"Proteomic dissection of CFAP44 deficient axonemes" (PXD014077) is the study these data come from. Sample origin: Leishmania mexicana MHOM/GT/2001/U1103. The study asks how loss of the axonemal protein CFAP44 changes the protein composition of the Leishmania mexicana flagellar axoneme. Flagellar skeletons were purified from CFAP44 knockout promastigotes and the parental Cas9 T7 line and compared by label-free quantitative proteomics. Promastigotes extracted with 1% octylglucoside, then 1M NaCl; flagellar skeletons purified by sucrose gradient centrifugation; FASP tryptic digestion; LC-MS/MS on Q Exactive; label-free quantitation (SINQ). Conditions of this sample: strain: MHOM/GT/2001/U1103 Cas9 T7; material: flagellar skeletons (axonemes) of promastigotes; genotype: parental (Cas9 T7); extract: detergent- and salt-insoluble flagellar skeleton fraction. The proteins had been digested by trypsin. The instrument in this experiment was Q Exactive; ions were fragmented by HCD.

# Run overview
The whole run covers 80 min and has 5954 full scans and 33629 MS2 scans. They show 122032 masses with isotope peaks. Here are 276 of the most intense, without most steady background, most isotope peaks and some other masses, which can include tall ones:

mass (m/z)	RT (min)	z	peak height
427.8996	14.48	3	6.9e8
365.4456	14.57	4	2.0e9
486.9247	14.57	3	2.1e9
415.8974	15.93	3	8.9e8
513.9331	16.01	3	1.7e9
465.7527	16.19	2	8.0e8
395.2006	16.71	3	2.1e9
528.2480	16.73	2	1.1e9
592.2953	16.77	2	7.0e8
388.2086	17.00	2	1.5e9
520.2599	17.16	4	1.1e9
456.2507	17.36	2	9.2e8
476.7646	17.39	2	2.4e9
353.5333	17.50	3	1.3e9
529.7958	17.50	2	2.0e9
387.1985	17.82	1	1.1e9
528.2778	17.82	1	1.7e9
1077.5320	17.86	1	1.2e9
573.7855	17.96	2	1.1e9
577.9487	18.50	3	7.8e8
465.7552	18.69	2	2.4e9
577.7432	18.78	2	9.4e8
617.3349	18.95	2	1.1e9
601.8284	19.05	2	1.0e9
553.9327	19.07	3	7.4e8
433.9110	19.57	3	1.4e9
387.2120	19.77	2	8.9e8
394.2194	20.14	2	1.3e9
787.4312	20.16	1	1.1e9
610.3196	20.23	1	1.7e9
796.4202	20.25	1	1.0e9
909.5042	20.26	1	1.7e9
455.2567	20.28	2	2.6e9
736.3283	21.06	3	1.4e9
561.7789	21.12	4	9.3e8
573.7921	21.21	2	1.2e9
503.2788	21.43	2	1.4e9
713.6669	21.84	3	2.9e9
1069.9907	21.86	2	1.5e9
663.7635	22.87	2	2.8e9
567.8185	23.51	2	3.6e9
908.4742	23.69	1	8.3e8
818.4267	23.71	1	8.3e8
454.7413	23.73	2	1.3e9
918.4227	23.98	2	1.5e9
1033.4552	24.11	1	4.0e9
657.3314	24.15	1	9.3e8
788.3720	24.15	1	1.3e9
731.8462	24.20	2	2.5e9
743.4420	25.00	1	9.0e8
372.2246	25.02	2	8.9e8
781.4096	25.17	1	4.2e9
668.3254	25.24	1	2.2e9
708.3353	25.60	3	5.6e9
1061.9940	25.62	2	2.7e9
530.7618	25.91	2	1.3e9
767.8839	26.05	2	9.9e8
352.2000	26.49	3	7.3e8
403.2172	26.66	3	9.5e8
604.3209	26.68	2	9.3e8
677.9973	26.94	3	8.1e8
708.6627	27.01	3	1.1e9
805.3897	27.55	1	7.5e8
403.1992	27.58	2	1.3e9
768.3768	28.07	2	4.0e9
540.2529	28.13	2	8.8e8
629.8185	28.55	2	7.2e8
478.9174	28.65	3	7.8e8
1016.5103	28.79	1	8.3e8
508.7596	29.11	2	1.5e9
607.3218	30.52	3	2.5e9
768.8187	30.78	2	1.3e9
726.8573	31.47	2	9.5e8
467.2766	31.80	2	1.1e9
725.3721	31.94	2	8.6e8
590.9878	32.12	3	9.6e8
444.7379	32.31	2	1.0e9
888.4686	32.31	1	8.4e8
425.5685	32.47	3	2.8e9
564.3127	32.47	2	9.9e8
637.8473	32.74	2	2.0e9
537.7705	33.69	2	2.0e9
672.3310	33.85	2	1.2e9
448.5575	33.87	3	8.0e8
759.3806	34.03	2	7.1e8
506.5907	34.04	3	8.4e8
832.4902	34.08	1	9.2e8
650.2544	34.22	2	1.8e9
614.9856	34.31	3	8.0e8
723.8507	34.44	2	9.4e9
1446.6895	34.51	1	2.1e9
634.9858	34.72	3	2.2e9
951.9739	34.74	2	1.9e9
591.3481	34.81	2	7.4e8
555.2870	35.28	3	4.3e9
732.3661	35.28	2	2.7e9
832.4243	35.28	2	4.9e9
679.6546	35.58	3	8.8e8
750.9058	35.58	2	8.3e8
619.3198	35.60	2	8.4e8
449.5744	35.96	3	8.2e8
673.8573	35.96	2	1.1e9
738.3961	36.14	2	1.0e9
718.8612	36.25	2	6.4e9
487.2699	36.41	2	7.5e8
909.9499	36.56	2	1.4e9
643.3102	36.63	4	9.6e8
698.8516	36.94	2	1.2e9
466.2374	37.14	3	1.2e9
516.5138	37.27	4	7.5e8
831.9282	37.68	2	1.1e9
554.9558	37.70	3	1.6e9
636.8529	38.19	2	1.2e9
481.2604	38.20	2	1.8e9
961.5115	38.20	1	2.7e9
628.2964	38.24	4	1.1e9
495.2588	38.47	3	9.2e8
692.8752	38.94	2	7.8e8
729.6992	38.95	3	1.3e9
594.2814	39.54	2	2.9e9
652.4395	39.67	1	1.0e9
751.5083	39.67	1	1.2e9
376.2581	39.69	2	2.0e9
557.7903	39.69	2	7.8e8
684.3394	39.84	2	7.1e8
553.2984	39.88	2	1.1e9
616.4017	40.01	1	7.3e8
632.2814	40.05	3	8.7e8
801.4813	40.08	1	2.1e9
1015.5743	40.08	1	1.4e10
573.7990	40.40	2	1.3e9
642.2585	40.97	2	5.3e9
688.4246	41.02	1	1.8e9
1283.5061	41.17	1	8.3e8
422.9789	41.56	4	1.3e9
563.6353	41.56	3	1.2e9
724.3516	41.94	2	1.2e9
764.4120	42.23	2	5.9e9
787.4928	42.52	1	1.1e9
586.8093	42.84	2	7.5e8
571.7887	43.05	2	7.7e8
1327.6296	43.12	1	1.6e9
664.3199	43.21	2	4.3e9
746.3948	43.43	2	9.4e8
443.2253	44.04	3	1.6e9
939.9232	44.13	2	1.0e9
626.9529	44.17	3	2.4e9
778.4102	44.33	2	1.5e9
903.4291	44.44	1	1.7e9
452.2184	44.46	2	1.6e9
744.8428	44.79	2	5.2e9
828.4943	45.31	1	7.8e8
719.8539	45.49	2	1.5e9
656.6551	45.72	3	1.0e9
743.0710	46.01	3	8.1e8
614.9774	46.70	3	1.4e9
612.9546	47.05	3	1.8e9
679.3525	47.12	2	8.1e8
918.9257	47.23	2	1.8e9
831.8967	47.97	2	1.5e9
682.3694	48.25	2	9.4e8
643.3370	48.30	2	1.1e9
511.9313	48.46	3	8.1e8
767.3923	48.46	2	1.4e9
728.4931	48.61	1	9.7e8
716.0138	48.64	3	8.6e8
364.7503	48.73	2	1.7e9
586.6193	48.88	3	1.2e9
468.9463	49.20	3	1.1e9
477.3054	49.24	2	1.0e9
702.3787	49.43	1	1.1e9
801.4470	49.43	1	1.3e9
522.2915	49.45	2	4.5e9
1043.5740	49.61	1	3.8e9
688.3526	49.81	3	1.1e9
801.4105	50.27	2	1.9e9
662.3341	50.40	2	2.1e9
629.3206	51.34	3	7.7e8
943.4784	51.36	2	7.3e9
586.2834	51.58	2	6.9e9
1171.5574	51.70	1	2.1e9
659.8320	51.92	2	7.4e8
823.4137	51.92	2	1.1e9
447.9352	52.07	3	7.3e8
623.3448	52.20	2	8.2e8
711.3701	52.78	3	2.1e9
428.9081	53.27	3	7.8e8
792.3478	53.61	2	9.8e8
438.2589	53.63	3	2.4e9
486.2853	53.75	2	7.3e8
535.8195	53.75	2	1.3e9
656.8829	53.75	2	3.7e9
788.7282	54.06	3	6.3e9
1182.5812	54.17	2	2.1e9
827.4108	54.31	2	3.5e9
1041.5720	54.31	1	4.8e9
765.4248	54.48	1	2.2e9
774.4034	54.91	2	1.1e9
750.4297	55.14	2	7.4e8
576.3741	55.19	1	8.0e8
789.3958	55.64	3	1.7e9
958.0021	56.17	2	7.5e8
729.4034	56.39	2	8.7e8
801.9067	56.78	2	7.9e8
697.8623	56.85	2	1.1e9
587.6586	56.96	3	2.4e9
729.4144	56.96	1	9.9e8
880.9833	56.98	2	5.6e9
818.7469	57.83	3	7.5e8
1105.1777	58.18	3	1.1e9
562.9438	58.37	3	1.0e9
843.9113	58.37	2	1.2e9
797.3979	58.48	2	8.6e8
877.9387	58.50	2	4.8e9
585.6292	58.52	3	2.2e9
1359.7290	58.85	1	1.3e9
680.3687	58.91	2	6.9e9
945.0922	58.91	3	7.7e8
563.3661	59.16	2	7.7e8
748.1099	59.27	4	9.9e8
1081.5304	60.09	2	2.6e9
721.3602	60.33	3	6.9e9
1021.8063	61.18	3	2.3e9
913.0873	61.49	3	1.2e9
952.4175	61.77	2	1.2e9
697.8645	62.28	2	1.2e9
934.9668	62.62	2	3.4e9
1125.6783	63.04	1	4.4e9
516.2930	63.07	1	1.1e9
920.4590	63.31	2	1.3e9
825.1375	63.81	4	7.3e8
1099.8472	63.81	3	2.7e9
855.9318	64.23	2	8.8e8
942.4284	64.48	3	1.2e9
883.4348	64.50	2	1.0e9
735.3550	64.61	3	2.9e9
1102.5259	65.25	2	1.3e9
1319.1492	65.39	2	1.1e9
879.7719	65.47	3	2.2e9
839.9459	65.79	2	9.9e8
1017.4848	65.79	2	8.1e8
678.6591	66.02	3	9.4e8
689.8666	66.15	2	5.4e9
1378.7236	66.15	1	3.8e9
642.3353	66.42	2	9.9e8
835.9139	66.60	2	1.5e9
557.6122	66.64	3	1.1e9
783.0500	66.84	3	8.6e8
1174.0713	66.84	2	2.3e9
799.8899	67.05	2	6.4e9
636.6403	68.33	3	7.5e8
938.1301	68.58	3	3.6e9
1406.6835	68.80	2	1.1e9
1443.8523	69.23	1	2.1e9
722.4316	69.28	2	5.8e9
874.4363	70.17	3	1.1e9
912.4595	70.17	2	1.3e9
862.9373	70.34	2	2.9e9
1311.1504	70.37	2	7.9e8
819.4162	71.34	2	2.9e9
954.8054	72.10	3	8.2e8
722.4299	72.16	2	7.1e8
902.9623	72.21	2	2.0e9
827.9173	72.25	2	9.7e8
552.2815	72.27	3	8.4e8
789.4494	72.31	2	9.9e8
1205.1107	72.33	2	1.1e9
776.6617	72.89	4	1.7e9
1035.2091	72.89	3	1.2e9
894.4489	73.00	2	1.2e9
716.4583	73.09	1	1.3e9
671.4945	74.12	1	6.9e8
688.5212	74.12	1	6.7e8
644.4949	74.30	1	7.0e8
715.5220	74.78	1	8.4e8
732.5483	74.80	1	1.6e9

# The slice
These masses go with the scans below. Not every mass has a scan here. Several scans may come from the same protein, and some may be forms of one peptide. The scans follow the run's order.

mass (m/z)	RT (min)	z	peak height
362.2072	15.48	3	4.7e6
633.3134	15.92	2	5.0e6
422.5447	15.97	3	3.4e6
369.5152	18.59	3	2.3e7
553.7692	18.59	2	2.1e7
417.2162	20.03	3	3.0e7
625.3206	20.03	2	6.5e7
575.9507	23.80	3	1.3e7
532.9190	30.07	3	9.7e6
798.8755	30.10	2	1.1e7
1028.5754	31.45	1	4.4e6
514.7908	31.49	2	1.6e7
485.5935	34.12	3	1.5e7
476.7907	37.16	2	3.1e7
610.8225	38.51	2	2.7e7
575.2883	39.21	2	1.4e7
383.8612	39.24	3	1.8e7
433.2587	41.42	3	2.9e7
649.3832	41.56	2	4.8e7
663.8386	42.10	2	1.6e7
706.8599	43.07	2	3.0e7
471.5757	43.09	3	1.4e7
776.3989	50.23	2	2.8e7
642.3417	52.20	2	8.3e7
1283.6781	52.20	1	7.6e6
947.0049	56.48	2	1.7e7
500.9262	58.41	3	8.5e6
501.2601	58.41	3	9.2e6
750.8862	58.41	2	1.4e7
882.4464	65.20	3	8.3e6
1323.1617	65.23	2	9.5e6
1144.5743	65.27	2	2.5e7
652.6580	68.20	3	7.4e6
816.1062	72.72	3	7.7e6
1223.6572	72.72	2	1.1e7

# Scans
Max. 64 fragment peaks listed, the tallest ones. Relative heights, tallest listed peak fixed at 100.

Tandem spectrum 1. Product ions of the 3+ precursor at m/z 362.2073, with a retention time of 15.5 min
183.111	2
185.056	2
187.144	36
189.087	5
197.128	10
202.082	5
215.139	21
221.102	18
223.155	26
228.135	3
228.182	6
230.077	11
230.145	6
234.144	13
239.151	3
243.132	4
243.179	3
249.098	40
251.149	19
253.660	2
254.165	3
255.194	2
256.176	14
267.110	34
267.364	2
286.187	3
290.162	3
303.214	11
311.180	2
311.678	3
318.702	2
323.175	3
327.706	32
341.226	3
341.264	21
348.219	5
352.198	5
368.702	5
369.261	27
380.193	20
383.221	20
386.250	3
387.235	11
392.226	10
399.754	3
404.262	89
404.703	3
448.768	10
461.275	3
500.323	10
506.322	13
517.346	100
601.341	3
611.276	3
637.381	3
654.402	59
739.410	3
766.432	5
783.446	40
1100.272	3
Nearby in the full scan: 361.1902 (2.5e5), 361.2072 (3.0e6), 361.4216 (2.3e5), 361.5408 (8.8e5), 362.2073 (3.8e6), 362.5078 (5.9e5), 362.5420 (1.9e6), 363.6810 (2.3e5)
Sequences that fit:
  STIEHITKR | 99%
Protein: Dynein heavy chain, cytoplasmic (LMXM_25_0980, E9AXH6)
Marked peaks: {"187.144": "internal TI-CO", "189.087": "b2", "197.128": "internal TI-H2O", "215.139": "internal TI", "223.155": "internal HI-CO", "243.132": "internal IE", "249.098": "internal EH-H2O", "251.149": "internal HI", "267.110": "internal EH", "286.187": "y2-NH3", "303.214": "y2", "318.702": "y5-H2O++", "327.706": "y5++", "352.198": "internal HIT", "380.193": "internal IEH", "383.221": "y6-H2O++", "386.250": "y3-H2O", "387.235": "y3-NH3", "392.226": "y6++", "404.262": "y3", "448.768": "y7++", "500.323": "y4-NH3", "517.346": "y4", "637.381": "y5-NH3", "654.402": "y5", "783.446": "y6"}

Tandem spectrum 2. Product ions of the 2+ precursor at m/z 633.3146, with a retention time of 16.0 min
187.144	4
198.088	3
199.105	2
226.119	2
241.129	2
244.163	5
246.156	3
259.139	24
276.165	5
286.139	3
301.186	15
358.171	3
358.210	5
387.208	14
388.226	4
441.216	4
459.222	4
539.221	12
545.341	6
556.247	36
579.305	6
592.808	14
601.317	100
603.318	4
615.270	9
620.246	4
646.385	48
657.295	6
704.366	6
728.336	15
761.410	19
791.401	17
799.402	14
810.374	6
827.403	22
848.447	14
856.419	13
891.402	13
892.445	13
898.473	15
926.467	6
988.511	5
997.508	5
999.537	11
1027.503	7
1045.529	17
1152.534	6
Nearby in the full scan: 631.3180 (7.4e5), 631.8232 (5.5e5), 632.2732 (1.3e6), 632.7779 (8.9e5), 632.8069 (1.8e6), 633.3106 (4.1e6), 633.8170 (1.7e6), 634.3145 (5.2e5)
Sequences that fit:
  RGGM[+15.9949]SDTAVVTR | 99%
Protein: Dynein heavy chain, cytoplasmic (LMXM_25_0980, E9AXH6)
Marked peaks: {"259.139": "y2-NH3", "276.165": "y2", "358.210": "y3-NH3", "545.341": "y5", "556.247": "b6-CH4SO", "601.317": "p-CH4SO++", "620.246": "b6", "646.385": "y6", "657.295": "b7-CH4SO", "728.336": "b8-CH4SO", "761.410": "y7", "827.403": "b9-CH4SO", "848.447": "y8", "891.402": "b9", "926.467": "b10-CH4SO", "988.511": "y10-CH4SO", "1045.529": "y11-CH4SO"}
Another precursor seems to contribute: LGDSTSTSQAAAR [z=2] - y2 246.156, b3 286.139, y6 603.318, y7 704.366, y8 791.401, y9 892.445

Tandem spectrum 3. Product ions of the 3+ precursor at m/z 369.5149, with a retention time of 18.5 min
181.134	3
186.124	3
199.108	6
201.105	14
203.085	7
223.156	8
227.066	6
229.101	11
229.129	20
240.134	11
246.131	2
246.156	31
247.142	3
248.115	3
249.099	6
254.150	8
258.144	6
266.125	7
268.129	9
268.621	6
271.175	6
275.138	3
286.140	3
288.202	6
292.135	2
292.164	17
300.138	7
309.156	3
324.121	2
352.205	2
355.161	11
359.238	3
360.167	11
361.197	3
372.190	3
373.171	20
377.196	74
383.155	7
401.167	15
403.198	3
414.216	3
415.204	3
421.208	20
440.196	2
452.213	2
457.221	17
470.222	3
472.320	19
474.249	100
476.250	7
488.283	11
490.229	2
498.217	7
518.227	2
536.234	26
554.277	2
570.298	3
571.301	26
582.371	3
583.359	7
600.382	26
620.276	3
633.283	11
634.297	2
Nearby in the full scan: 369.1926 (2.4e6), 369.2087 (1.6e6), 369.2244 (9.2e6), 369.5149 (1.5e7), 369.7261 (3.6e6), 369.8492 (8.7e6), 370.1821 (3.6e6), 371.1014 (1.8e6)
Sequences that fit:
  YKEDPPMAR | 99%
Protein: Dynein heavy chain, cytoplasmic (LMXM_25_0980, E9AXH6)
Marked peaks: {"201.105": "internal PM-CO", "203.085": "internal MA", "229.101": "internal PM", "229.129": "y2-NH3", "240.134": "internal KE-H2O", "246.156": "y2", "258.144": "internal KE", "268.621": "b4++", "275.138": "b2-NH3", "292.164": "b2", "300.138": "internal PMA", "355.161": "internal KED-H2O", "360.167": "y3-NH3", "373.171": "internal KED", "377.196": "y3", "403.198": "b3-H2O", "421.208": "b3", "457.221": "y4-NH3", "470.222": "internal KEDP", "474.249": "y4", "518.227": "b4-H2O", "536.234": "b4", "554.277": "y5-NH3", "571.301": "y5", "633.283": "b5"}

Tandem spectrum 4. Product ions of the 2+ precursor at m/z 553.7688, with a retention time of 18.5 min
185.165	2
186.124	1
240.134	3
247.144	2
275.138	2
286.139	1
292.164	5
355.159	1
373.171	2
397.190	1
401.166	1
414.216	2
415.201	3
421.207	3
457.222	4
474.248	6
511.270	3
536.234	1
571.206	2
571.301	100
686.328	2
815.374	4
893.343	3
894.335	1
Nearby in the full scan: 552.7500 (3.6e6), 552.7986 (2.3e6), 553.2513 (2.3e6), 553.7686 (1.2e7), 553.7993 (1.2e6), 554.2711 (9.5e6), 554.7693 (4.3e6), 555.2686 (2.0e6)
Same neutral mass as scan 3, at another charge and at about the same time. The peaks in common include that scan's b2, b3, b4, y4 and y5.
Sequences that fit:
  YKEDPPMAR | 99%
Protein: Dynein heavy chain, cytoplasmic (LMXM_25_0980, E9AXH6)
Marked peaks: {"275.138": "b2-NH3", "292.164": "b2", "355.159": "internal KED-H2O", "373.171": "internal KED", "397.190": "internal PPMA", "421.207": "b3", "457.222": "y4-NH3", "474.248": "y4", "536.234": "b4", "571.301": "y5", "686.328": "y6", "815.374": "y7"}

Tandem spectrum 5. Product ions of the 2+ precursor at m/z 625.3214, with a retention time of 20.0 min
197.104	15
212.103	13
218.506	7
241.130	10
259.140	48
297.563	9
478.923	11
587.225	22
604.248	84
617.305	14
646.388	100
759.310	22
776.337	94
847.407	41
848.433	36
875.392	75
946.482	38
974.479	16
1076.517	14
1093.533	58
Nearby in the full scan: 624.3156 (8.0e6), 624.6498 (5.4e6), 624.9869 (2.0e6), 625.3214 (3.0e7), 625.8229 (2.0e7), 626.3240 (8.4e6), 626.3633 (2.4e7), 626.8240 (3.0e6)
Relative to scan 2, this peptide measures about 15.99 Da lighter. Shared peaks include that scan's y6 and y8. Moved by the same mass: that scan's b6 to 604.248.
Sequences that fit:
  RGGMSDTAVVTR | 99%
Protein: Dynein heavy chain, cytoplasmic (LMXM_25_0980, E9AXH6)
Marked peaks: {"197.104": "b2-NH3", "259.140": "y2-NH3", "587.225": "b6-NH3", "604.248": "b6", "646.388": "y6", "759.310": "b8-NH3", "776.337": "b8", "847.407": "a9", "848.433": "y8", "875.392": "b9", "946.482": "a10", "974.479": "b10", "1076.517": "y11-NH3", "1093.533": "y11"}

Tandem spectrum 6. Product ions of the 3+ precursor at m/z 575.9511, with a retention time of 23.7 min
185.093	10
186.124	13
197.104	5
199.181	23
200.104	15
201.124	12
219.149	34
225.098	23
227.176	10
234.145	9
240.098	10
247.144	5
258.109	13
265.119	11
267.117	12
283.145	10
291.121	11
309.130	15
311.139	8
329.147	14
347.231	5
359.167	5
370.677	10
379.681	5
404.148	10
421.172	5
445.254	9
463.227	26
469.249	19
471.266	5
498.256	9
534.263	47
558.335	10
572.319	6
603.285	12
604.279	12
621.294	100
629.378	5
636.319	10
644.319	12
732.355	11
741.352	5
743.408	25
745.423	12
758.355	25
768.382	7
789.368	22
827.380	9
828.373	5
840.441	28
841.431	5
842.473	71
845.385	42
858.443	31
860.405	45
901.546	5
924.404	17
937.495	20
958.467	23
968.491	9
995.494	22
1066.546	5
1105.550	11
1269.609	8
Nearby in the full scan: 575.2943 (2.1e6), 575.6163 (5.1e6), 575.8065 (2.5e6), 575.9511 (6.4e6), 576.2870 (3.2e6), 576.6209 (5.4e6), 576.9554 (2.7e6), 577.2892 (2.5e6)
Sequences that fit:
  KAQEYFLSHSASSGGR at M+1 | 90%
Protein: Dynein heavy chain, cytoplasmic (LMXM_25_0980, E9AXH6)
Marked peaks: {"329.147": "internal AQE", "359.167": "y4-NH3", "370.677": "y8-H2O++", "379.681": "y8++", "421.172": "internal QEY", "463.227": "y5", "534.263": "y6", "621.294": "y7", "758.355": "y8", "827.380": "y9-H2O", "845.385": "y9", "958.467": "y10", "1105.550": "y11"}

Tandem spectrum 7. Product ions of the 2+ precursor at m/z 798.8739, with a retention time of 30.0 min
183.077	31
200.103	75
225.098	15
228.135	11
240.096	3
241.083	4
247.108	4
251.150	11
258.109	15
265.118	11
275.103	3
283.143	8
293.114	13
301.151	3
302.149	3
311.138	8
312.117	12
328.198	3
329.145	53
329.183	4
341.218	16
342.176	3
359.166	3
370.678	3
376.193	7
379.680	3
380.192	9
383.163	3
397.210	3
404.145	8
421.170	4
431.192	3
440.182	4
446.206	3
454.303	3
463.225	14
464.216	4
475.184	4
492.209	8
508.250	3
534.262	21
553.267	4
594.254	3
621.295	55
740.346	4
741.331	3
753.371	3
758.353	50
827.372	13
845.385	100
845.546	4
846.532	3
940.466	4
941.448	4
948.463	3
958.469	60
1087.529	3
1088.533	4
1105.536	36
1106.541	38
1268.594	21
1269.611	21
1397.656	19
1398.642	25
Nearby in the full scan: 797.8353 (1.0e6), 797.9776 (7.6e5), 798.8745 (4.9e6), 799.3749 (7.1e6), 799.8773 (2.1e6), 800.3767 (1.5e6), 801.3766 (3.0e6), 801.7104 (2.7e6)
Sequences that fit:
  AQEYFLSHSASSGGR | 99%
Protein: Dynein heavy chain, cytoplasmic (LMXM_25_0980, E9AXH6)
Marked peaks: {"183.077": "b2-NH3", "200.103": "b2", "225.098": "internal SH", "240.096": "internal QE-H2O", "258.109": "internal QE", "265.118": "internal EY-CO", "275.103": "internal EY-H2O", "293.114": "internal EY", "301.151": "a3", "302.149": "y7-H2O++", "311.138": "b3-H2O", "312.117": "b3-NH3", "329.145": "b3", "359.166": "y4-NH3", "370.678": "y8-H2O++", "376.193": "y4", "379.680": "y8++", "421.170": "internal QEY", "440.182": "internal EYF", "463.225": "y5", "464.216": "a4", "475.184": "b4-NH3", "492.209": "b4", "534.262": "y6", "553.267": "y11++", "621.295": "y7", "740.346": "y8-H2O", "741.331": "y8-NH3", "758.353": "y8", "827.372": "y9-H2O", "845.385": "y9", "940.466": "y10-H2O", "941.448": "y10-NH3", "958.469": "y10", "1087.529": "y11-H2O", "1088.533": "y11-H2O isotope", "1105.536": "y11", "1106.541": "y11 isotope", "1268.594": "y12"}

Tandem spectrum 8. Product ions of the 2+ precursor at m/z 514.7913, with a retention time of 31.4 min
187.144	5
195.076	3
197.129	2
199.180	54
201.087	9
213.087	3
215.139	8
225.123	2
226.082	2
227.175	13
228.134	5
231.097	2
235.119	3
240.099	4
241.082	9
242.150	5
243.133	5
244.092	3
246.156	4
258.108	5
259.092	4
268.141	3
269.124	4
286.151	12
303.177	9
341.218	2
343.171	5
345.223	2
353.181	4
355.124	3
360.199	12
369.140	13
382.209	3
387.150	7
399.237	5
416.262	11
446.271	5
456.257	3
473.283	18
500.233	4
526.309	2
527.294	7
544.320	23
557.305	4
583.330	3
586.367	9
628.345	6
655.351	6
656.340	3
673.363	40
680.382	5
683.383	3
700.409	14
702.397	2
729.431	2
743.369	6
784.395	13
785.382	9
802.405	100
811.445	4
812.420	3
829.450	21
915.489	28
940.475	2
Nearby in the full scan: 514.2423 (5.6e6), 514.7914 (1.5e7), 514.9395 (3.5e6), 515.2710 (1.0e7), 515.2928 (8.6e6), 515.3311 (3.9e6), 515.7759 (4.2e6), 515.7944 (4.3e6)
Sequences that fit:
  LLEEQLQR | 99%
Protein: Dynein heavy chain, cytoplasmic (LMXM_25_0980, E9AXH6)
Marked peaks: {"199.180": "a2", "215.139": "internal LE-CO", "225.123": "internal LE-H2O", "227.175": "b2", "231.097": "internal EE-CO", "240.099": "internal EQ-H2O", "241.082": "internal EE-H2O", "242.150": "internal QL", "243.133": "internal LE", "258.108": "internal EQ", "259.092": "internal EE", "286.151": "y2-NH3", "303.177": "y2", "369.140": "internal EEQ-H2O", "387.150": "internal EEQ", "399.237": "y3-NH3", "416.262": "y3", "500.233": "internal LEEQ", "526.309": "y4-H2O", "527.294": "y4-NH3", "544.320": "y4", "655.351": "y5-H2O", "656.340": "y5-NH3", "673.363": "y5", "784.395": "y6-H2O", "785.382": "y6-NH3", "802.405": "y6", "915.489": "y7"}

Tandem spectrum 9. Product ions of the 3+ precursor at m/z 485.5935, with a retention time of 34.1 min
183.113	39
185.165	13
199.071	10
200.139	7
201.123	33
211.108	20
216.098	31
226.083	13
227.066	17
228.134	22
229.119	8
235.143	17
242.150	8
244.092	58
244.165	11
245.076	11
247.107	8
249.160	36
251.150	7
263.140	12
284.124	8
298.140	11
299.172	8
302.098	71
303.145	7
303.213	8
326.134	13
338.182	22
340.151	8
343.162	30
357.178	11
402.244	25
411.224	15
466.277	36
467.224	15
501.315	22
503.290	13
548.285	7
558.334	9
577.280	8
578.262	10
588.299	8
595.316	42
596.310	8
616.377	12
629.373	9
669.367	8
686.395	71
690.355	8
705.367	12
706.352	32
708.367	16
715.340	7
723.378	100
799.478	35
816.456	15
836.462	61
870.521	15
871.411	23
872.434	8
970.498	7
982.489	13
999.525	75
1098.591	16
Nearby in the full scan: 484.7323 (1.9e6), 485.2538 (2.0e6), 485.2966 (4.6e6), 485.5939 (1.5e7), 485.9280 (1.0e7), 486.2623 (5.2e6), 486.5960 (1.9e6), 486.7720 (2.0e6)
Sequences that fit:
  LNEVYIQEYRK | 99%
Protein: Dynein heavy chain, cytoplasmic (LMXM_25_0980, E9AXH6)
Marked peaks: {"200.139": "a2", "211.108": "b2-NH3", "228.134": "b2", "303.213": "y2", "340.151": "b3-NH3", "343.162": "internal NEV", "357.178": "b3", "466.277": "y3", "595.316": "y4", "705.367": "y5-H2O", "706.352": "y5-NH3", "723.378": "y5", "836.462": "y6", "982.489": "y7-NH3", "999.525": "y7", "1098.591": "y8"}
Another precursor seems to contribute: VALGQVGAVR [z=2] - y4 402.244, y5 501.315, y6 629.373, y7 686.395, y8 799.478

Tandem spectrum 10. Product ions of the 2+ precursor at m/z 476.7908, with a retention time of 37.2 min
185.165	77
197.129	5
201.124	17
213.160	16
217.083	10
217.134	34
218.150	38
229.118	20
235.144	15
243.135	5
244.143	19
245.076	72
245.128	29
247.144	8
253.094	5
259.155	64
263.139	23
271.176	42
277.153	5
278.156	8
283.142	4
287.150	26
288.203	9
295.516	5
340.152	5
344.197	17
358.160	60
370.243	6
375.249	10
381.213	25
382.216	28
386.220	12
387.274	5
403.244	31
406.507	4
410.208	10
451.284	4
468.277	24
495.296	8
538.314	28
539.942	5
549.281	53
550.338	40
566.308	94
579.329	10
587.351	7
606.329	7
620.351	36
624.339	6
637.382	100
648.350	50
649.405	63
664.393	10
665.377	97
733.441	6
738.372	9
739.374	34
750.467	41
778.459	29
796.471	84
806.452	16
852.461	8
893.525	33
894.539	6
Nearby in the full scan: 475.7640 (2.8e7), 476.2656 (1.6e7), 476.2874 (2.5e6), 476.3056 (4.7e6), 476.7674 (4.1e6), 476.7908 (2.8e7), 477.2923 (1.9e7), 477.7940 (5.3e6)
Sequences that fit:
  RFVYVIR | 99%
Protein: Dynein heavy chain, cytoplasmic (LMXM_25_0980, E9AXH6)
Marked peaks: {"185.165": "internal VI-CO", "213.160": "internal VI", "235.144": "internal VY-CO", "247.144": "internal FV", "263.139": "internal VY", "271.176": "y2-NH3", "287.150": "b2-NH3", "288.203": "y2", "370.243": "y3-NH3", "375.249": "a3", "386.220": "b3-NH3", "387.274": "y3", "403.244": "b3", "410.208": "internal FVY", "468.277": "p-NH3++", "538.314": "a4", "549.281": "b4-NH3", "550.338": "y4", "566.308": "b4", "637.382": "a5", "648.350": "b5-NH3", "649.405": "y5", "665.377": "b5", "750.467": "a6", "778.459": "b6", "796.471": "y6"}

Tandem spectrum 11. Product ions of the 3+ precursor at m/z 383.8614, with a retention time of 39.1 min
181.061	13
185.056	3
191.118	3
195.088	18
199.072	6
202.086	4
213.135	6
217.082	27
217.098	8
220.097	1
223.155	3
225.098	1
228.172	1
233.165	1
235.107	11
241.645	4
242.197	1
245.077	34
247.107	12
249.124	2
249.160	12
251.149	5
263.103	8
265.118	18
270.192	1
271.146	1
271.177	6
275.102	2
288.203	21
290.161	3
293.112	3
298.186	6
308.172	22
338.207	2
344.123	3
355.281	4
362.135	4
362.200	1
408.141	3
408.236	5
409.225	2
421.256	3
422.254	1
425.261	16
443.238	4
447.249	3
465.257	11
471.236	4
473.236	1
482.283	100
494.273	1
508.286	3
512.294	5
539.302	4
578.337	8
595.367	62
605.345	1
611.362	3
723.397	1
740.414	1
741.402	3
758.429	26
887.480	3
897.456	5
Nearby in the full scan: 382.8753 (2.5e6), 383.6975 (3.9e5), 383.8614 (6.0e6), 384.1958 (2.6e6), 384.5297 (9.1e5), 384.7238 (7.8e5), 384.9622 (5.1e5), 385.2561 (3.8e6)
Sequences that fit:
  FDEYLGHLR | 99%
Protein: Dynein heavy chain, cytoplasmic (LMXM_25_0980, E9AXH6)
Marked peaks: {"195.088": "internal GH", "213.135": "y3++", "217.082": "internal DE-CO", "223.155": "internal HL-CO", "235.107": "a2", "241.645": "y4++", "245.077": "internal DE", "251.149": "internal HL", "263.103": "b2", "265.118": "internal EY-CO", "270.192": "y2-H2O", "271.177": "y2-NH3", "275.102": "internal EY-H2O", "288.203": "y2", "293.112": "internal EY", "298.186": "y5++", "308.172": "internal LGH", "408.141": "internal DEY", "408.236": "y3-NH3", "421.256": "internal LGHL", "425.261": "y3", "465.257": "y4-NH3", "471.236": "internal YLGH", "482.283": "y4", "578.337": "y5-NH3", "595.367": "y5", "741.402": "y6-NH3", "758.429": "y6", "887.480": "y7"}

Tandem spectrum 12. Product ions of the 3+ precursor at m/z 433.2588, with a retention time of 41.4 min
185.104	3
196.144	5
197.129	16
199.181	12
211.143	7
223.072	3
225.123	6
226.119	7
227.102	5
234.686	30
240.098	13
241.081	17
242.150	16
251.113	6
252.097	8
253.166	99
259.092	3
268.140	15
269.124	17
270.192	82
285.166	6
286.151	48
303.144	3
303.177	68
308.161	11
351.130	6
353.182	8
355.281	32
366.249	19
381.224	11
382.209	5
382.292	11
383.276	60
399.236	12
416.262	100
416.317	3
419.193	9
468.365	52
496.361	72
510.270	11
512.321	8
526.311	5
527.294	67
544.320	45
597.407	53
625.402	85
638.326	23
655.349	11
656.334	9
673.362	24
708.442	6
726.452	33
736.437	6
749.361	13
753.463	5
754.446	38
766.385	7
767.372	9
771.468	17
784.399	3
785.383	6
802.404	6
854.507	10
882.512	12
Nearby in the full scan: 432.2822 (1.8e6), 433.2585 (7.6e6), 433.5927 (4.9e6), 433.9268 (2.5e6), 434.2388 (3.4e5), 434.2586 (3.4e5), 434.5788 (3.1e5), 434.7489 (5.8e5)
Against scan 8, this peptide measures about 269.19 Da heavier. The peaks in common include that scan's y2, y3, y4, y5 and y6. Moved by the same mass: scan 8's b2 to 496.361 (b4 here).
Sequences that fit:
  LRLLEEQLQR | 99%
Protein: Dynein heavy chain, cytoplasmic (LMXM_25_0980, E9AXH6)
Marked peaks: {"241.081": "internal EE-H2O", "242.150": "internal QL", "253.166": "b2-NH3", "259.092": "internal EE", "270.192": "b2", "285.166": "y2-H2O", "286.151": "y2-NH3", "303.177": "y2", "355.281": "a3", "366.249": "b3-NH3", "383.276": "b3", "399.236": "y3-NH3", "416.262": "y3", "468.365": "a4", "496.361": "b4", "512.321": "internal RLLE", "526.311": "y4-H2O", "527.294": "y4-NH3", "544.320": "y4", "597.407": "a5", "625.402": "b5", "655.349": "y5-H2O", "656.334": "y5-NH3", "673.362": "y5", "726.452": "a6", "736.437": "b6-H2O", "754.446": "b6", "784.399": "y6-H2O", "785.383": "y6-NH3", "802.404": "y6", "854.507": "a7", "882.512": "b7"}

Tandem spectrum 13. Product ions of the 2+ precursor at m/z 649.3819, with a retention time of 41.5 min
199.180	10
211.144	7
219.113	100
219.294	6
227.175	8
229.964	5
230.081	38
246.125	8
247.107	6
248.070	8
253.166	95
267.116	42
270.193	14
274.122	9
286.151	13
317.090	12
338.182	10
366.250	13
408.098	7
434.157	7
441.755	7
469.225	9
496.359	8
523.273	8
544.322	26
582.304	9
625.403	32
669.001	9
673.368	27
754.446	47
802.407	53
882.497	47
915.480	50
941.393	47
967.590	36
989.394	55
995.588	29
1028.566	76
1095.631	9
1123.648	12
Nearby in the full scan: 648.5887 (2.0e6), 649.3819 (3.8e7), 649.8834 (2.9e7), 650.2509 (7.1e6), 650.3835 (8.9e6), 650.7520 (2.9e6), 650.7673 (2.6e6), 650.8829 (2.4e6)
The same neutral mass as scan 12, at another charge and at about the same time. Recurring here: that scan's b2, b4, b5, b6, b7, y4, y5 and y6.
Sequences that fit:
  LRLLEEQLQR | 99%
Protein: Dynein heavy chain, cytoplasmic (LMXM_25_0980, E9AXH6)
Marked peaks: {"199.180": "internal LL-CO", "227.175": "internal LL", "253.166": "b2-NH3", "270.193": "b2", "286.151": "y2-NH3", "366.250": "b3-NH3", "441.755": "b7++", "496.359": "b4", "544.322": "y4", "625.403": "b5", "673.368": "y5", "754.446": "b6", "802.407": "y6", "882.497": "b7", "915.480": "y7", "967.590": "a8", "995.588": "b8", "1028.566": "y8", "1123.648": "b9"}

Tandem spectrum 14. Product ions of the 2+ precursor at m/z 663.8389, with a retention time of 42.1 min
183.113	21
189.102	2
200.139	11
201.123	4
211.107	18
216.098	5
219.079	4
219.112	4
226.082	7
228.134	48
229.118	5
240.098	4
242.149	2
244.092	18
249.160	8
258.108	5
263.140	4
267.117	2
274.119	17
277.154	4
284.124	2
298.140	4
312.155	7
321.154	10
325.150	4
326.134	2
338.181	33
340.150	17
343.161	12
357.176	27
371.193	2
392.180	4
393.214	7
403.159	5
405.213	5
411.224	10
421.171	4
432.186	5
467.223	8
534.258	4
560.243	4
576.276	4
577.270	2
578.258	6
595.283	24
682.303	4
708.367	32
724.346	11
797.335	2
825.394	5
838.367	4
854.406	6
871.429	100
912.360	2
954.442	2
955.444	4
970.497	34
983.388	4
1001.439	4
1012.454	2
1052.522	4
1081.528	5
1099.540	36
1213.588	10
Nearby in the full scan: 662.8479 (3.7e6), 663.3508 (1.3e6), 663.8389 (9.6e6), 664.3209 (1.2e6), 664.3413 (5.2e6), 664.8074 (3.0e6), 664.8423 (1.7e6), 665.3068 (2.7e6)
Against scan 9, the neutral mass is about 128.10 Da lighter. Recurring here: scan 9's b2 and b3. Shifted by that mass: scan 9's y3 to 338.181 (y2 here), y4 to 467.223 (y3 here), y5 to 595.283 (y4 here), y6 to 708.367 (y5 here), y7 to 871.429 (y6 here).
Sequences that fit:
  LNEVYIQEYR | 99%
Protein: Dynein heavy chain, cytoplasmic (LMXM_25_0980, E9AXH6)
Marked peaks: {"200.139": "a2", "201.123": "internal EV-CO", "211.107": "b2-NH3", "216.098": "internal NE-CO", "226.082": "internal NE-H2O", "228.134": "b2", "229.118": "internal EV", "240.098": "internal QE-H2O", "242.149": "internal IQ", "244.092": "internal NE", "249.160": "internal YI-CO", "258.108": "internal QE", "263.140": "internal VY", "277.154": "internal YI", "321.154": "y2-NH3", "325.150": "internal NEV-H2O", "338.181": "y2", "340.150": "b3-NH3", "343.161": "internal NEV", "357.176": "b3", "371.193": "internal IQE", "392.180": "internal EVY", "403.159": "internal QEY-H2O", "405.213": "internal YIQ", "421.171": "internal QEY", "467.223": "y3", "534.258": "internal YIQE", "577.270": "y4-H2O", "578.258": "y4-NH3", "595.283": "y4", "708.367": "y5", "854.406": "y6-NH3", "871.429": "y6", "970.497": "y7", "1081.528": "y8-H2O", "1099.540": "y8", "1213.588": "y9"}

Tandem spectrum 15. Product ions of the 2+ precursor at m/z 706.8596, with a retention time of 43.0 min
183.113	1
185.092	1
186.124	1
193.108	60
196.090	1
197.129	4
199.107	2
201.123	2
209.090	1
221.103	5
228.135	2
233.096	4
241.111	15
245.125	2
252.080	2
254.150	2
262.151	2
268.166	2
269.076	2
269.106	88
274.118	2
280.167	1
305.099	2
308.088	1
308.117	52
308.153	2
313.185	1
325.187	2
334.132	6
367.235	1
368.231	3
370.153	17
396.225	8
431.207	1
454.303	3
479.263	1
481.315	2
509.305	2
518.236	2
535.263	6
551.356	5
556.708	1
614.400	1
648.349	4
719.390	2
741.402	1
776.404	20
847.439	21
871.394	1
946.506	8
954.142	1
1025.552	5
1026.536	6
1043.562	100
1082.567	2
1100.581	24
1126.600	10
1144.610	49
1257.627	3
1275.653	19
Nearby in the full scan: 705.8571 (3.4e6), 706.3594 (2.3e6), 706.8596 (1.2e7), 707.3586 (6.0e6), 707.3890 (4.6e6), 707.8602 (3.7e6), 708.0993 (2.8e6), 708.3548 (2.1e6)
Sequences that fit:
  HMTPVAGAISWSR | 99%
Protein: Dynein heavy chain, cytoplasmic (LMXM_25_0980, E9AXH6)
Marked peaks: {"183.113": "internal IS-H2O", "197.129": "internal PV", "199.107": "internal TP", "201.123": "internal IS", "228.135": "internal VAG", "233.096": "internal MT", "241.111": "a2", "245.125": "y2-NH3", "262.151": "y2", "268.166": "internal PVA", "269.106": "b2", "274.118": "internal SW", "313.185": "internal AGAI", "325.187": "internal PVAG", "370.153": "b3", "396.225": "internal PVAGA", "431.207": "y3-NH3", "509.305": "internal PVAGAI", "518.236": "y4-NH3", "535.263": "y4", "648.349": "y5", "719.390": "y6", "776.404": "y7", "847.439": "y8", "946.506": "y9", "1025.552": "y10-H2O", "1026.536": "y10-NH3", "1043.562": "y10", "1126.600": "y11-H2O", "1144.610": "y11", "1257.627": "y12-H2O", "1275.653": "y12"}

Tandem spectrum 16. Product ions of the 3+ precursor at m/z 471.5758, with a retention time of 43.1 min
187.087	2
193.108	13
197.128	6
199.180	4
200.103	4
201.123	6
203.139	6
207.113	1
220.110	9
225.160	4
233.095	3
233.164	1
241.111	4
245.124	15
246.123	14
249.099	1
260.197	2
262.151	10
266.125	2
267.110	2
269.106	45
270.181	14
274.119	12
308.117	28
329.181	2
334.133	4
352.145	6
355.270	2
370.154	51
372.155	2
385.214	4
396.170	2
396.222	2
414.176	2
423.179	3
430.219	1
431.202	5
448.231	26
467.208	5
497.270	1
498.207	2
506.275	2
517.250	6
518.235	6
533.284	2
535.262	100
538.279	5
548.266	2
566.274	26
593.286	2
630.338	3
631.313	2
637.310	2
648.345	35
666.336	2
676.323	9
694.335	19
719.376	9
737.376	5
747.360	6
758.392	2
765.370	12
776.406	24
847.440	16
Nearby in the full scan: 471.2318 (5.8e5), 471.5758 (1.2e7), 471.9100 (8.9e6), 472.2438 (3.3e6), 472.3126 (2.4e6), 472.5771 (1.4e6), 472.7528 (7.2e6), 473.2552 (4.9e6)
The same neutral mass as scan 15, in a different charge state and at about the same time. Shared peaks include scan 15's b2, b3, y2, y4, y5, y6, y7 and y8.
Sequences that fit:
  HMTPVAGAISWSR | 99%
Protein: Dynein heavy chain, cytoplasmic (LMXM_25_0980, E9AXH6)
Marked peaks: {"197.128": "internal PV", "200.103": "internal AGA", "201.123": "internal IS", "233.095": "internal MT", "241.111": "a2", "245.124": "y2-NH3", "246.123": "internal SW-CO", "262.151": "y2", "269.106": "b2", "274.119": "internal SW", "329.181": "internal GAIS", "352.145": "b3-H2O", "370.154": "b3", "396.222": "internal PVAGA", "430.219": "y3-H2O", "431.202": "y3-NH3", "448.231": "y3", "467.208": "b4", "517.250": "y4-H2O", "518.235": "y4-NH3", "535.262": "y4", "538.279": "a5", "548.266": "b5-H2O", "566.274": "b5", "630.338": "y5-H2O", "631.313": "y5-NH3", "637.310": "b6", "648.345": "y5", "666.336": "a7", "676.323": "b7-H2O", "694.335": "b7", "719.376": "y6", "737.376": "a8", "747.360": "b8-H2O", "758.392": "y7-H2O", "765.370": "b8", "776.406": "y7", "847.440": "y8"}

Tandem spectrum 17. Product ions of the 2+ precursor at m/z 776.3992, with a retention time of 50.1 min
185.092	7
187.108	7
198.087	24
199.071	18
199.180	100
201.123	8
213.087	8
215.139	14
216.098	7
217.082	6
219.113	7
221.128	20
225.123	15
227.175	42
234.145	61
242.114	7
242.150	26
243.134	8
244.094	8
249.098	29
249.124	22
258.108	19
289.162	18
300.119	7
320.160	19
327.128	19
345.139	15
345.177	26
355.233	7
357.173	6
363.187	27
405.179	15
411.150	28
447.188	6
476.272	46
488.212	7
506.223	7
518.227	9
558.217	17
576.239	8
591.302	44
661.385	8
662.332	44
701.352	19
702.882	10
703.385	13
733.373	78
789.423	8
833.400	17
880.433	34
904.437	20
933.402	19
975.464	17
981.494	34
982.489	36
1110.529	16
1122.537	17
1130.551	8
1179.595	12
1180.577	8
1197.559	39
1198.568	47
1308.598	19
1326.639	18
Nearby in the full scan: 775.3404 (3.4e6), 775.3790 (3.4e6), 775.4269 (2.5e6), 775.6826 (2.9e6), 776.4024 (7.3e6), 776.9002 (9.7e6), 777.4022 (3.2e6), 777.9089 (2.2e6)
Sequences that fit:
  ILQSETFAADLESK | 99%
Protein: Dynein heavy chain, cytoplasmic (LMXM_25_0980, E9AXH6)
Marked peaks: {"198.087": "internal QS-H2O", "199.071": "internal SE-H2O", "199.180": "a2", "215.139": "internal LE-CO", "216.098": "internal QS", "217.082": "internal SE", "219.113": "internal FA", "221.128": "internal TF-CO", "225.123": "internal LE-H2O", "227.175": "b2", "234.145": "y2", "242.150": "internal LQ", "243.134": "internal LE", "249.124": "internal TF", "258.108": "internal AAD", "320.160": "internal TFA", "327.128": "internal QSE-H2O", "345.139": "internal QSE", "345.177": "y3-H2O", "355.233": "b3", "363.187": "y3", "405.179": "internal FAAD", "476.272": "y4", "591.302": "y5", "662.332": "y6", "733.373": "y7", "880.433": "y8", "981.494": "y9", "982.489": "y9 isotope", "1110.529": "y10", "1197.559": "y11", "1198.568": "y11 isotope", "1308.598": "y12-NH3"}

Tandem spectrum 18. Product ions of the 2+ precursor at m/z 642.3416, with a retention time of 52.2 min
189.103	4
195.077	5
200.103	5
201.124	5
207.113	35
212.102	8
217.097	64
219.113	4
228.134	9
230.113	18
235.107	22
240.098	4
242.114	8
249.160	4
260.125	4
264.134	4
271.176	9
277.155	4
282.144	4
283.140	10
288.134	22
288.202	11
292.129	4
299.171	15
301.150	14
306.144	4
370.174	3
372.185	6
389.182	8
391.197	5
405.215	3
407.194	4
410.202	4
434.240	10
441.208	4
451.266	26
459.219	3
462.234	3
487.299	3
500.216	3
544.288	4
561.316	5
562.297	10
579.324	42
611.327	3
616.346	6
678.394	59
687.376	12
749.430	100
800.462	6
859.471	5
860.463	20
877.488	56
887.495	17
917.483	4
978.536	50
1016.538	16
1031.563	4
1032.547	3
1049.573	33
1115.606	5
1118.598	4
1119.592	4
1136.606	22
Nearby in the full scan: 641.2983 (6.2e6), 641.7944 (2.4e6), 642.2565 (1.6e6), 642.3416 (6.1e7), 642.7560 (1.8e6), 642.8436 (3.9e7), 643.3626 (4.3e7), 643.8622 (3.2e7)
Sequences that fit:
  FSATQAVQYLR | 99%
Protein: Dynein heavy chain, cytoplasmic (LMXM_25_0980, E9AXH6)
Marked peaks: {"200.103": "internal QA", "207.113": "a2", "212.102": "internal TQ-H2O", "217.097": "b2-H2O", "228.134": "internal VQ", "230.113": "internal TQ", "235.107": "b2", "242.114": "internal SAT-H2O", "249.160": "internal YL-CO", "260.125": "internal SAT", "264.134": "internal QY-CO", "271.176": "y2-NH3", "277.155": "internal YL", "283.140": "internal ATQ-H2O", "288.134": "b3-H2O", "288.202": "y2", "292.129": "internal QY", "299.171": "internal QAV", "301.150": "internal ATQ", "306.144": "b3", "372.185": "internal ATQA", "389.182": "b4-H2O", "391.197": "internal VQY", "405.215": "internal QYL", "407.194": "b4", "434.240": "y3-NH3", "451.266": "y3", "462.234": "internal AVQY", "561.316": "y4-H2O", "562.297": "y4-NH3", "579.324": "y4", "678.394": "y5", "749.430": "y6", "860.463": "y7-NH3", "877.488": "y7", "978.536": "y8", "1031.563": "y9-H2O", "1032.547": "y9-NH3", "1049.573": "y9", "1118.598": "y10-H2O", "1119.592": "y10-H2O isotope", "1136.606": "y10"}

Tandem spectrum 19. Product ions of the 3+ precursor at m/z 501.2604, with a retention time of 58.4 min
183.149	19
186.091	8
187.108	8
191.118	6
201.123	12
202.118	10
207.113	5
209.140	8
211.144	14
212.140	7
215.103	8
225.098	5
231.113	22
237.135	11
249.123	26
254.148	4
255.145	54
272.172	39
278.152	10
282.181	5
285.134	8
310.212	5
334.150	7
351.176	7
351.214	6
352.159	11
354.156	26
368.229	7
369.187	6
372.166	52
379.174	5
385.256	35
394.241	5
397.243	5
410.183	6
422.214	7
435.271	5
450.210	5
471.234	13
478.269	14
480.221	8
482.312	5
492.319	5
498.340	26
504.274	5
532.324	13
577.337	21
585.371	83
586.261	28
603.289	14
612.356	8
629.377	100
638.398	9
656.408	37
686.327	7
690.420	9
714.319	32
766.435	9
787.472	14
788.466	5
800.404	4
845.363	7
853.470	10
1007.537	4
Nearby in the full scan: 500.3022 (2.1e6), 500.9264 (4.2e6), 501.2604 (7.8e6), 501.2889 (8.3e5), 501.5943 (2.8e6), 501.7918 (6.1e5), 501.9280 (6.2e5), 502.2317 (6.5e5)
Sequences that fit:
  SFHVDQMASLLPR at M+1 | 99%
Protein: Dynein heavy chain, cytoplasmic (LMXM_25_0980, E9AXH6)
Marked peaks: {"183.149": "internal LP-CO", "187.108": "internal VD-CO", "201.123": "internal SL", "207.113": "a2", "209.140": "internal HV-CO", "211.144": "internal LP", "215.103": "internal VD", "237.135": "internal HV", "255.145": "y2-NH3", "272.172": "y2", "285.134": "internal FH", "352.159": "internal HVD", "354.156": "b3-H2O", "368.229": "y3-NH3", "372.166": "b3", "385.256": "y3", "471.234": "b4", "480.221": "internal HVDQ", "498.340": "y4", "585.371": "y5", "586.261": "b5", "638.398": "y6-H2O", "656.408": "y6", "686.327": "a6", "714.319": "b6", "845.363": "b7"}

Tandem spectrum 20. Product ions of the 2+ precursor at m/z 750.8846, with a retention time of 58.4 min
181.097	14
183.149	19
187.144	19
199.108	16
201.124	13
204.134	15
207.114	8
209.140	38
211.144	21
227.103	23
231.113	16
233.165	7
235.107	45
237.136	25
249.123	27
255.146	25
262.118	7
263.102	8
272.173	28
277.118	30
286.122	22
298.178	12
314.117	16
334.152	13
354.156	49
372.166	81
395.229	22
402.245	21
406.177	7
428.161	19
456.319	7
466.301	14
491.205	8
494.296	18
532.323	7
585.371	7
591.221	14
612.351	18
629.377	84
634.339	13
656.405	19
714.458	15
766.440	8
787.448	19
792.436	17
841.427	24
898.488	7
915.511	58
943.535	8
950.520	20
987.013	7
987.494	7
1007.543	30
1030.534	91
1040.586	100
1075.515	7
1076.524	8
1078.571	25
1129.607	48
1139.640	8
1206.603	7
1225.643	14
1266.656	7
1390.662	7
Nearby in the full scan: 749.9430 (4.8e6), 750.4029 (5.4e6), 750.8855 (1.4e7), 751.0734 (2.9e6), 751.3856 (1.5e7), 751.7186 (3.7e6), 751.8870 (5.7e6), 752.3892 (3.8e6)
Sequences that fit:
  SFHVDQMASLLPR | 99%
Protein: Dynein heavy chain, cytoplasmic (LMXM_25_0980, E9AXH6)
Marked peaks: {"207.114": "a2", "235.107": "b2", "255.146": "y2-NH3", "272.173": "y2", "354.156": "b3-H2O", "372.166": "b3", "585.371": "y5", "656.405": "y6", "787.448": "y7", "898.488": "y8-NH3", "915.511": "y8", "1030.534": "y9", "1129.607": "y10", "1266.656": "y11"}

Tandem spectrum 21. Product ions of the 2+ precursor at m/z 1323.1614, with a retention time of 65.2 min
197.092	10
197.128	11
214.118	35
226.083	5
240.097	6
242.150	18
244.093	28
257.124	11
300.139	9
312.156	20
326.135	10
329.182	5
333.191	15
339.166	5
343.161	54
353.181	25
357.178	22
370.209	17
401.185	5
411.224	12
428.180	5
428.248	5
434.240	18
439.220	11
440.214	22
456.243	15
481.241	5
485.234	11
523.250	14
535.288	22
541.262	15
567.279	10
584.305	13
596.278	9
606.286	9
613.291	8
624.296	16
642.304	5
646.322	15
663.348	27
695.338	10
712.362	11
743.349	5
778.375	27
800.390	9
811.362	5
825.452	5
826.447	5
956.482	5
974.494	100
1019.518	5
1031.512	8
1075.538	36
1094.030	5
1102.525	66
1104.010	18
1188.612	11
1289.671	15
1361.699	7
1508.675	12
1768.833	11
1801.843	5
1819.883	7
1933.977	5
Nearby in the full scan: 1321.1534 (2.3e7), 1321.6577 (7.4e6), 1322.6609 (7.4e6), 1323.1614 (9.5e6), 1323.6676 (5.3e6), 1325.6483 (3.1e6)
Sequences that fit:
  VNELQQLQDDTATLTPVDQTTWK at M+1 | 99%
Protein: Dynein heavy chain, cytoplasmic (LMXM_25_0980, E9AXH6)
Marked peaks: {"197.092": "b2-NH3", "197.128": "internal PV", "214.118": "b2", "226.083": "internal NE-H2O", "242.150": "internal LQ", "244.093": "internal NE", "257.124": "internal QQ", "312.156": "internal PVD", "326.135": "b3-NH3", "333.191": "y2", "339.166": "internal NEL-H2O", "343.161": "b3", "357.178": "internal NEL", "370.209": "internal LQQ", "428.248": "a4", "434.240": "y3", "439.220": "b4-NH3", "440.214": "internal PVDQ", "456.243": "b4", "485.234": "internal NELQ", "535.288": "y4", "541.262": "internal PVDQT", "567.279": "b5-NH3", "584.305": "b5", "646.322": "y5-NH3", "663.348": "y5", "695.338": "b6-NH3", "712.362": "b6", "778.375": "y6", "825.452": "b7", "956.482": "y8-H2O", "974.494": "y8", "1075.538": "y9", "1188.612": "y10", "1289.671": "y11", "1801.843": "y16-H2O", "1819.883": "y16"}

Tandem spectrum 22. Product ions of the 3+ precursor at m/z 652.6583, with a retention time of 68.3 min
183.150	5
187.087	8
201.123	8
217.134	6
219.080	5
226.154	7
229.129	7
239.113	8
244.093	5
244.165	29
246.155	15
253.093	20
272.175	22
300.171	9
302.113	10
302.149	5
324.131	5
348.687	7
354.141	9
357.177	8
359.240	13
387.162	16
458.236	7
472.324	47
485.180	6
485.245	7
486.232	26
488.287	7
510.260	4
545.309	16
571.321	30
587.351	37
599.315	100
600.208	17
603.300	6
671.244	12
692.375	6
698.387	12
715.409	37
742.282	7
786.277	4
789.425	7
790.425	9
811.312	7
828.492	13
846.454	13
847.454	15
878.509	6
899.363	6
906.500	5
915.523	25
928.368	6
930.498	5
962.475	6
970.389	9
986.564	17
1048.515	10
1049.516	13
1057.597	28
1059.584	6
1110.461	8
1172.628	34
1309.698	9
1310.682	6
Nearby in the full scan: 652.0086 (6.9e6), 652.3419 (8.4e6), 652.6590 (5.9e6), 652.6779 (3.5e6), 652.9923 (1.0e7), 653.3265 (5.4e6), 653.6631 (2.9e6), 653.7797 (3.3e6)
Sequences that fit:
  IWDMTHDAASLQDLIAR | 99%
Protein: Dynein heavy chain, cytoplasmic (LMXM_25_0980, E9AXH6)
Marked peaks: {"229.129": "y2-NH3", "246.155": "y2", "272.175": "a2", "300.171": "b2", "324.131": "internal HDA", "354.141": "internal THD", "357.177": "internal LQD", "359.240": "y3", "472.324": "y4", "485.180": "internal DMTH", "587.351": "y5", "698.387": "y6-NH3", "715.409": "y6", "828.492": "y7", "899.363": "b7", "915.523": "y8", "986.564": "y9", "1057.597": "y10", "1110.461": "b10-H2O", "1172.628": "y11", "1309.698": "y12"}
Another precursor seems to contribute: DRDVLPPLSDGPFGPFPK [z=3] - y2 244.165, b3 387.162, b4 486.232, y4 488.287, y5 545.309, b5 599.315, y6 692.375, y7 789.425, y8 846.454, b8 906.500, y10 1048.515

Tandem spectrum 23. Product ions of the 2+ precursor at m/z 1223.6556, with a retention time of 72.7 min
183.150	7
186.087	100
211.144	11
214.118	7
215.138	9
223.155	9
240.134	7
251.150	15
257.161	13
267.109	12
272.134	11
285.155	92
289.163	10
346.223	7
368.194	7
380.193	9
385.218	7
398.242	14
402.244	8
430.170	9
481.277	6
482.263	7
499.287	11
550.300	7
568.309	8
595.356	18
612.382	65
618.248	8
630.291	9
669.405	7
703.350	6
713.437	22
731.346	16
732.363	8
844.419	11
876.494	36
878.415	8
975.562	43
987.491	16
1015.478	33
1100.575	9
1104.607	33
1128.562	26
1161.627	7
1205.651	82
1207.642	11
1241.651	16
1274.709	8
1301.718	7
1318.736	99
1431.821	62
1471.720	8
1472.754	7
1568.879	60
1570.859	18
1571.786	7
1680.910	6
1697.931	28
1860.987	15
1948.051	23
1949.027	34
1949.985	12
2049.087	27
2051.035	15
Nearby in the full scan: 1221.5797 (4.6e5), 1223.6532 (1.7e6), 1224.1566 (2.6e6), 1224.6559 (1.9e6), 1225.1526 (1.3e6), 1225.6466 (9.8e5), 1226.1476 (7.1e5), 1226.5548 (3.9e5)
Sequences that fit:
  ANVLTSYEHLLTEVYTPLLNR | 99%
Protein: Dynein heavy chain, cytoplasmic (LMXM_25_0980, E9AXH6)
Marked peaks: {"183.150": "internal PL-CO", "186.087": "b2", "211.144": "internal PL", "214.118": "internal NV", "215.138": "internal LT", "223.155": "internal HL-CO", "251.150": "internal HL", "257.161": "a3", "267.109": "internal EH", "272.134": "y2-NH3", "285.155": "b3", "289.163": "y2", "380.193": "internal EHL", "385.218": "y3-NH3", "398.242": "b4", "402.244": "y3", "430.170": "internal YEH", "481.277": "b5-H2O", "482.263": "b5-NH3", "499.287": "b5", "568.309": "b6-H2O", "595.356": "y5-NH3", "612.382": "y5", "713.437": "y6", "732.363": "b7-NH3", "876.494": "y7", "878.415": "b8", "975.562": "y8", "987.491": "a9", "1015.478": "b9", "1100.575": "a10", "1104.607": "y9", "1128.562": "b10", "1205.651": "y10", "1241.651": "b11", "1301.718": "y11-NH3", "1318.736": "y11", "1431.821": "y12", "1568.879": "y13", "1680.910": "y14-NH3", "1697.931": "y14", "1860.987": "y15", "2049.087": "y17"}

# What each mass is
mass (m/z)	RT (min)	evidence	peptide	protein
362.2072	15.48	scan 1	STIEHITKR	Dynein heavy chain, cytoplasmic (E9AXH6)
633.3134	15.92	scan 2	RGGM[+15.9949]SDTAVVTR	Dynein heavy chain, cytoplasmic (E9AXH6)
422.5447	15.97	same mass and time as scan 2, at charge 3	RGGM[+15.9949]SDTAVVTR	Dynein heavy chain, cytoplasmic (E9AXH6)
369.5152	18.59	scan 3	YKEDPPMAR	Dynein heavy chain, cytoplasmic (E9AXH6)
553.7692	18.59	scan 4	YKEDPPMAR	Dynein heavy chain, cytoplasmic (E9AXH6)
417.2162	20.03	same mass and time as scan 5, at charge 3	RGGMSDTAVVTR	Dynein heavy chain, cytoplasmic (E9AXH6)
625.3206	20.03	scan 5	RGGMSDTAVVTR	Dynein heavy chain, cytoplasmic (E9AXH6)
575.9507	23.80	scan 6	KAQEYFLSHSASSGGR at M+1	Dynein heavy chain, cytoplasmic (E9AXH6)
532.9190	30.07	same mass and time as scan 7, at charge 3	AQEYFLSHSASSGGR	Dynein heavy chain, cytoplasmic (E9AXH6)
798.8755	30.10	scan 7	AQEYFLSHSASSGGR	Dynein heavy chain, cytoplasmic (E9AXH6)
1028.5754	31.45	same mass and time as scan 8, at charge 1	LLEEQLQR	Dynein heavy chain, cytoplasmic (E9AXH6)
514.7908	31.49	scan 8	LLEEQLQR	Dynein heavy chain, cytoplasmic (E9AXH6)
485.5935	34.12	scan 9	LNEVYIQEYRK	Dynein heavy chain, cytoplasmic (E9AXH6)
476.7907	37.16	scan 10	RFVYVIR	Dynein heavy chain, cytoplasmic (E9AXH6)
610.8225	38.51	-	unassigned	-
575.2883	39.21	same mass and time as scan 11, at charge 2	FDEYLGHLR	Dynein heavy chain, cytoplasmic (E9AXH6)
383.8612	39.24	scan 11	FDEYLGHLR	Dynein heavy chain, cytoplasmic (E9AXH6)
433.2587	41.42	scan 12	LRLLEEQLQR	Dynein heavy chain, cytoplasmic (E9AXH6)
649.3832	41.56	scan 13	LRLLEEQLQR	Dynein heavy chain, cytoplasmic (E9AXH6)
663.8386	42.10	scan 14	LNEVYIQEYR	Dynein heavy chain, cytoplasmic (E9AXH6)
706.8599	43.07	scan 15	HMTPVAGAISWSR	Dynein heavy chain, cytoplasmic (E9AXH6)
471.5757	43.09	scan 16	HMTPVAGAISWSR	Dynein heavy chain, cytoplasmic (E9AXH6)
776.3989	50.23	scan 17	ILQSETFAADLESK	Dynein heavy chain, cytoplasmic (E9AXH6)
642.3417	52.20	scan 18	FSATQAVQYLR	Dynein heavy chain, cytoplasmic (E9AXH6)
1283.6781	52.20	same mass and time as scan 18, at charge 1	FSATQAVQYLR	Dynein heavy chain, cytoplasmic (E9AXH6)
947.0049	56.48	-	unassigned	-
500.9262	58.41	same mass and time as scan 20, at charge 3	SFHVDQMASLLPR	Dynein heavy chain, cytoplasmic (E9AXH6)
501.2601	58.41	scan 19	SFHVDQMASLLPR at M+1	Dynein heavy chain, cytoplasmic (E9AXH6)
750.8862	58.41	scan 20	SFHVDQMASLLPR	Dynein heavy chain, cytoplasmic (E9AXH6)
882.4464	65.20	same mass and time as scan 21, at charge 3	VNELQQLQDDTATLTPVDQTTWK at M+1	Dynein heavy chain, cytoplasmic (E9AXH6)
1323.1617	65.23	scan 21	VNELQQLQDDTATLTPVDQTTWK at M+1	Dynein heavy chain, cytoplasmic (E9AXH6)
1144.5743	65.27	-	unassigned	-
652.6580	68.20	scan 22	IWDMTHDAASLQDLIAR	Dynein heavy chain, cytoplasmic (E9AXH6)
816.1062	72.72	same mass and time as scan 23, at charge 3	ANVLTSYEHLLTEVYTPLLNR	Dynein heavy chain, cytoplasmic (E9AXH6)
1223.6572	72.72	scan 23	ANVLTSYEHLLTEVYTPLLNR	Dynein heavy chain, cytoplasmic (E9AXH6)

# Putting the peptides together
- Scans 1, 2, 3, 4, 5, 6, 7, 8, 9, 10, 11, 12, 13, 14, 15, 16, 17, 18, 19, 20, 21, 22 and 23: 18 peptides of Dynein heavy chain, cytoplasmic (LMXM_25_0980, E9AXH6). These scans cover residues 138-152, 178-198, 224-246, 256-267, 314-334, 438-454, 461-486, 524-545, 605-618 and 640-661 of its 4702 residues.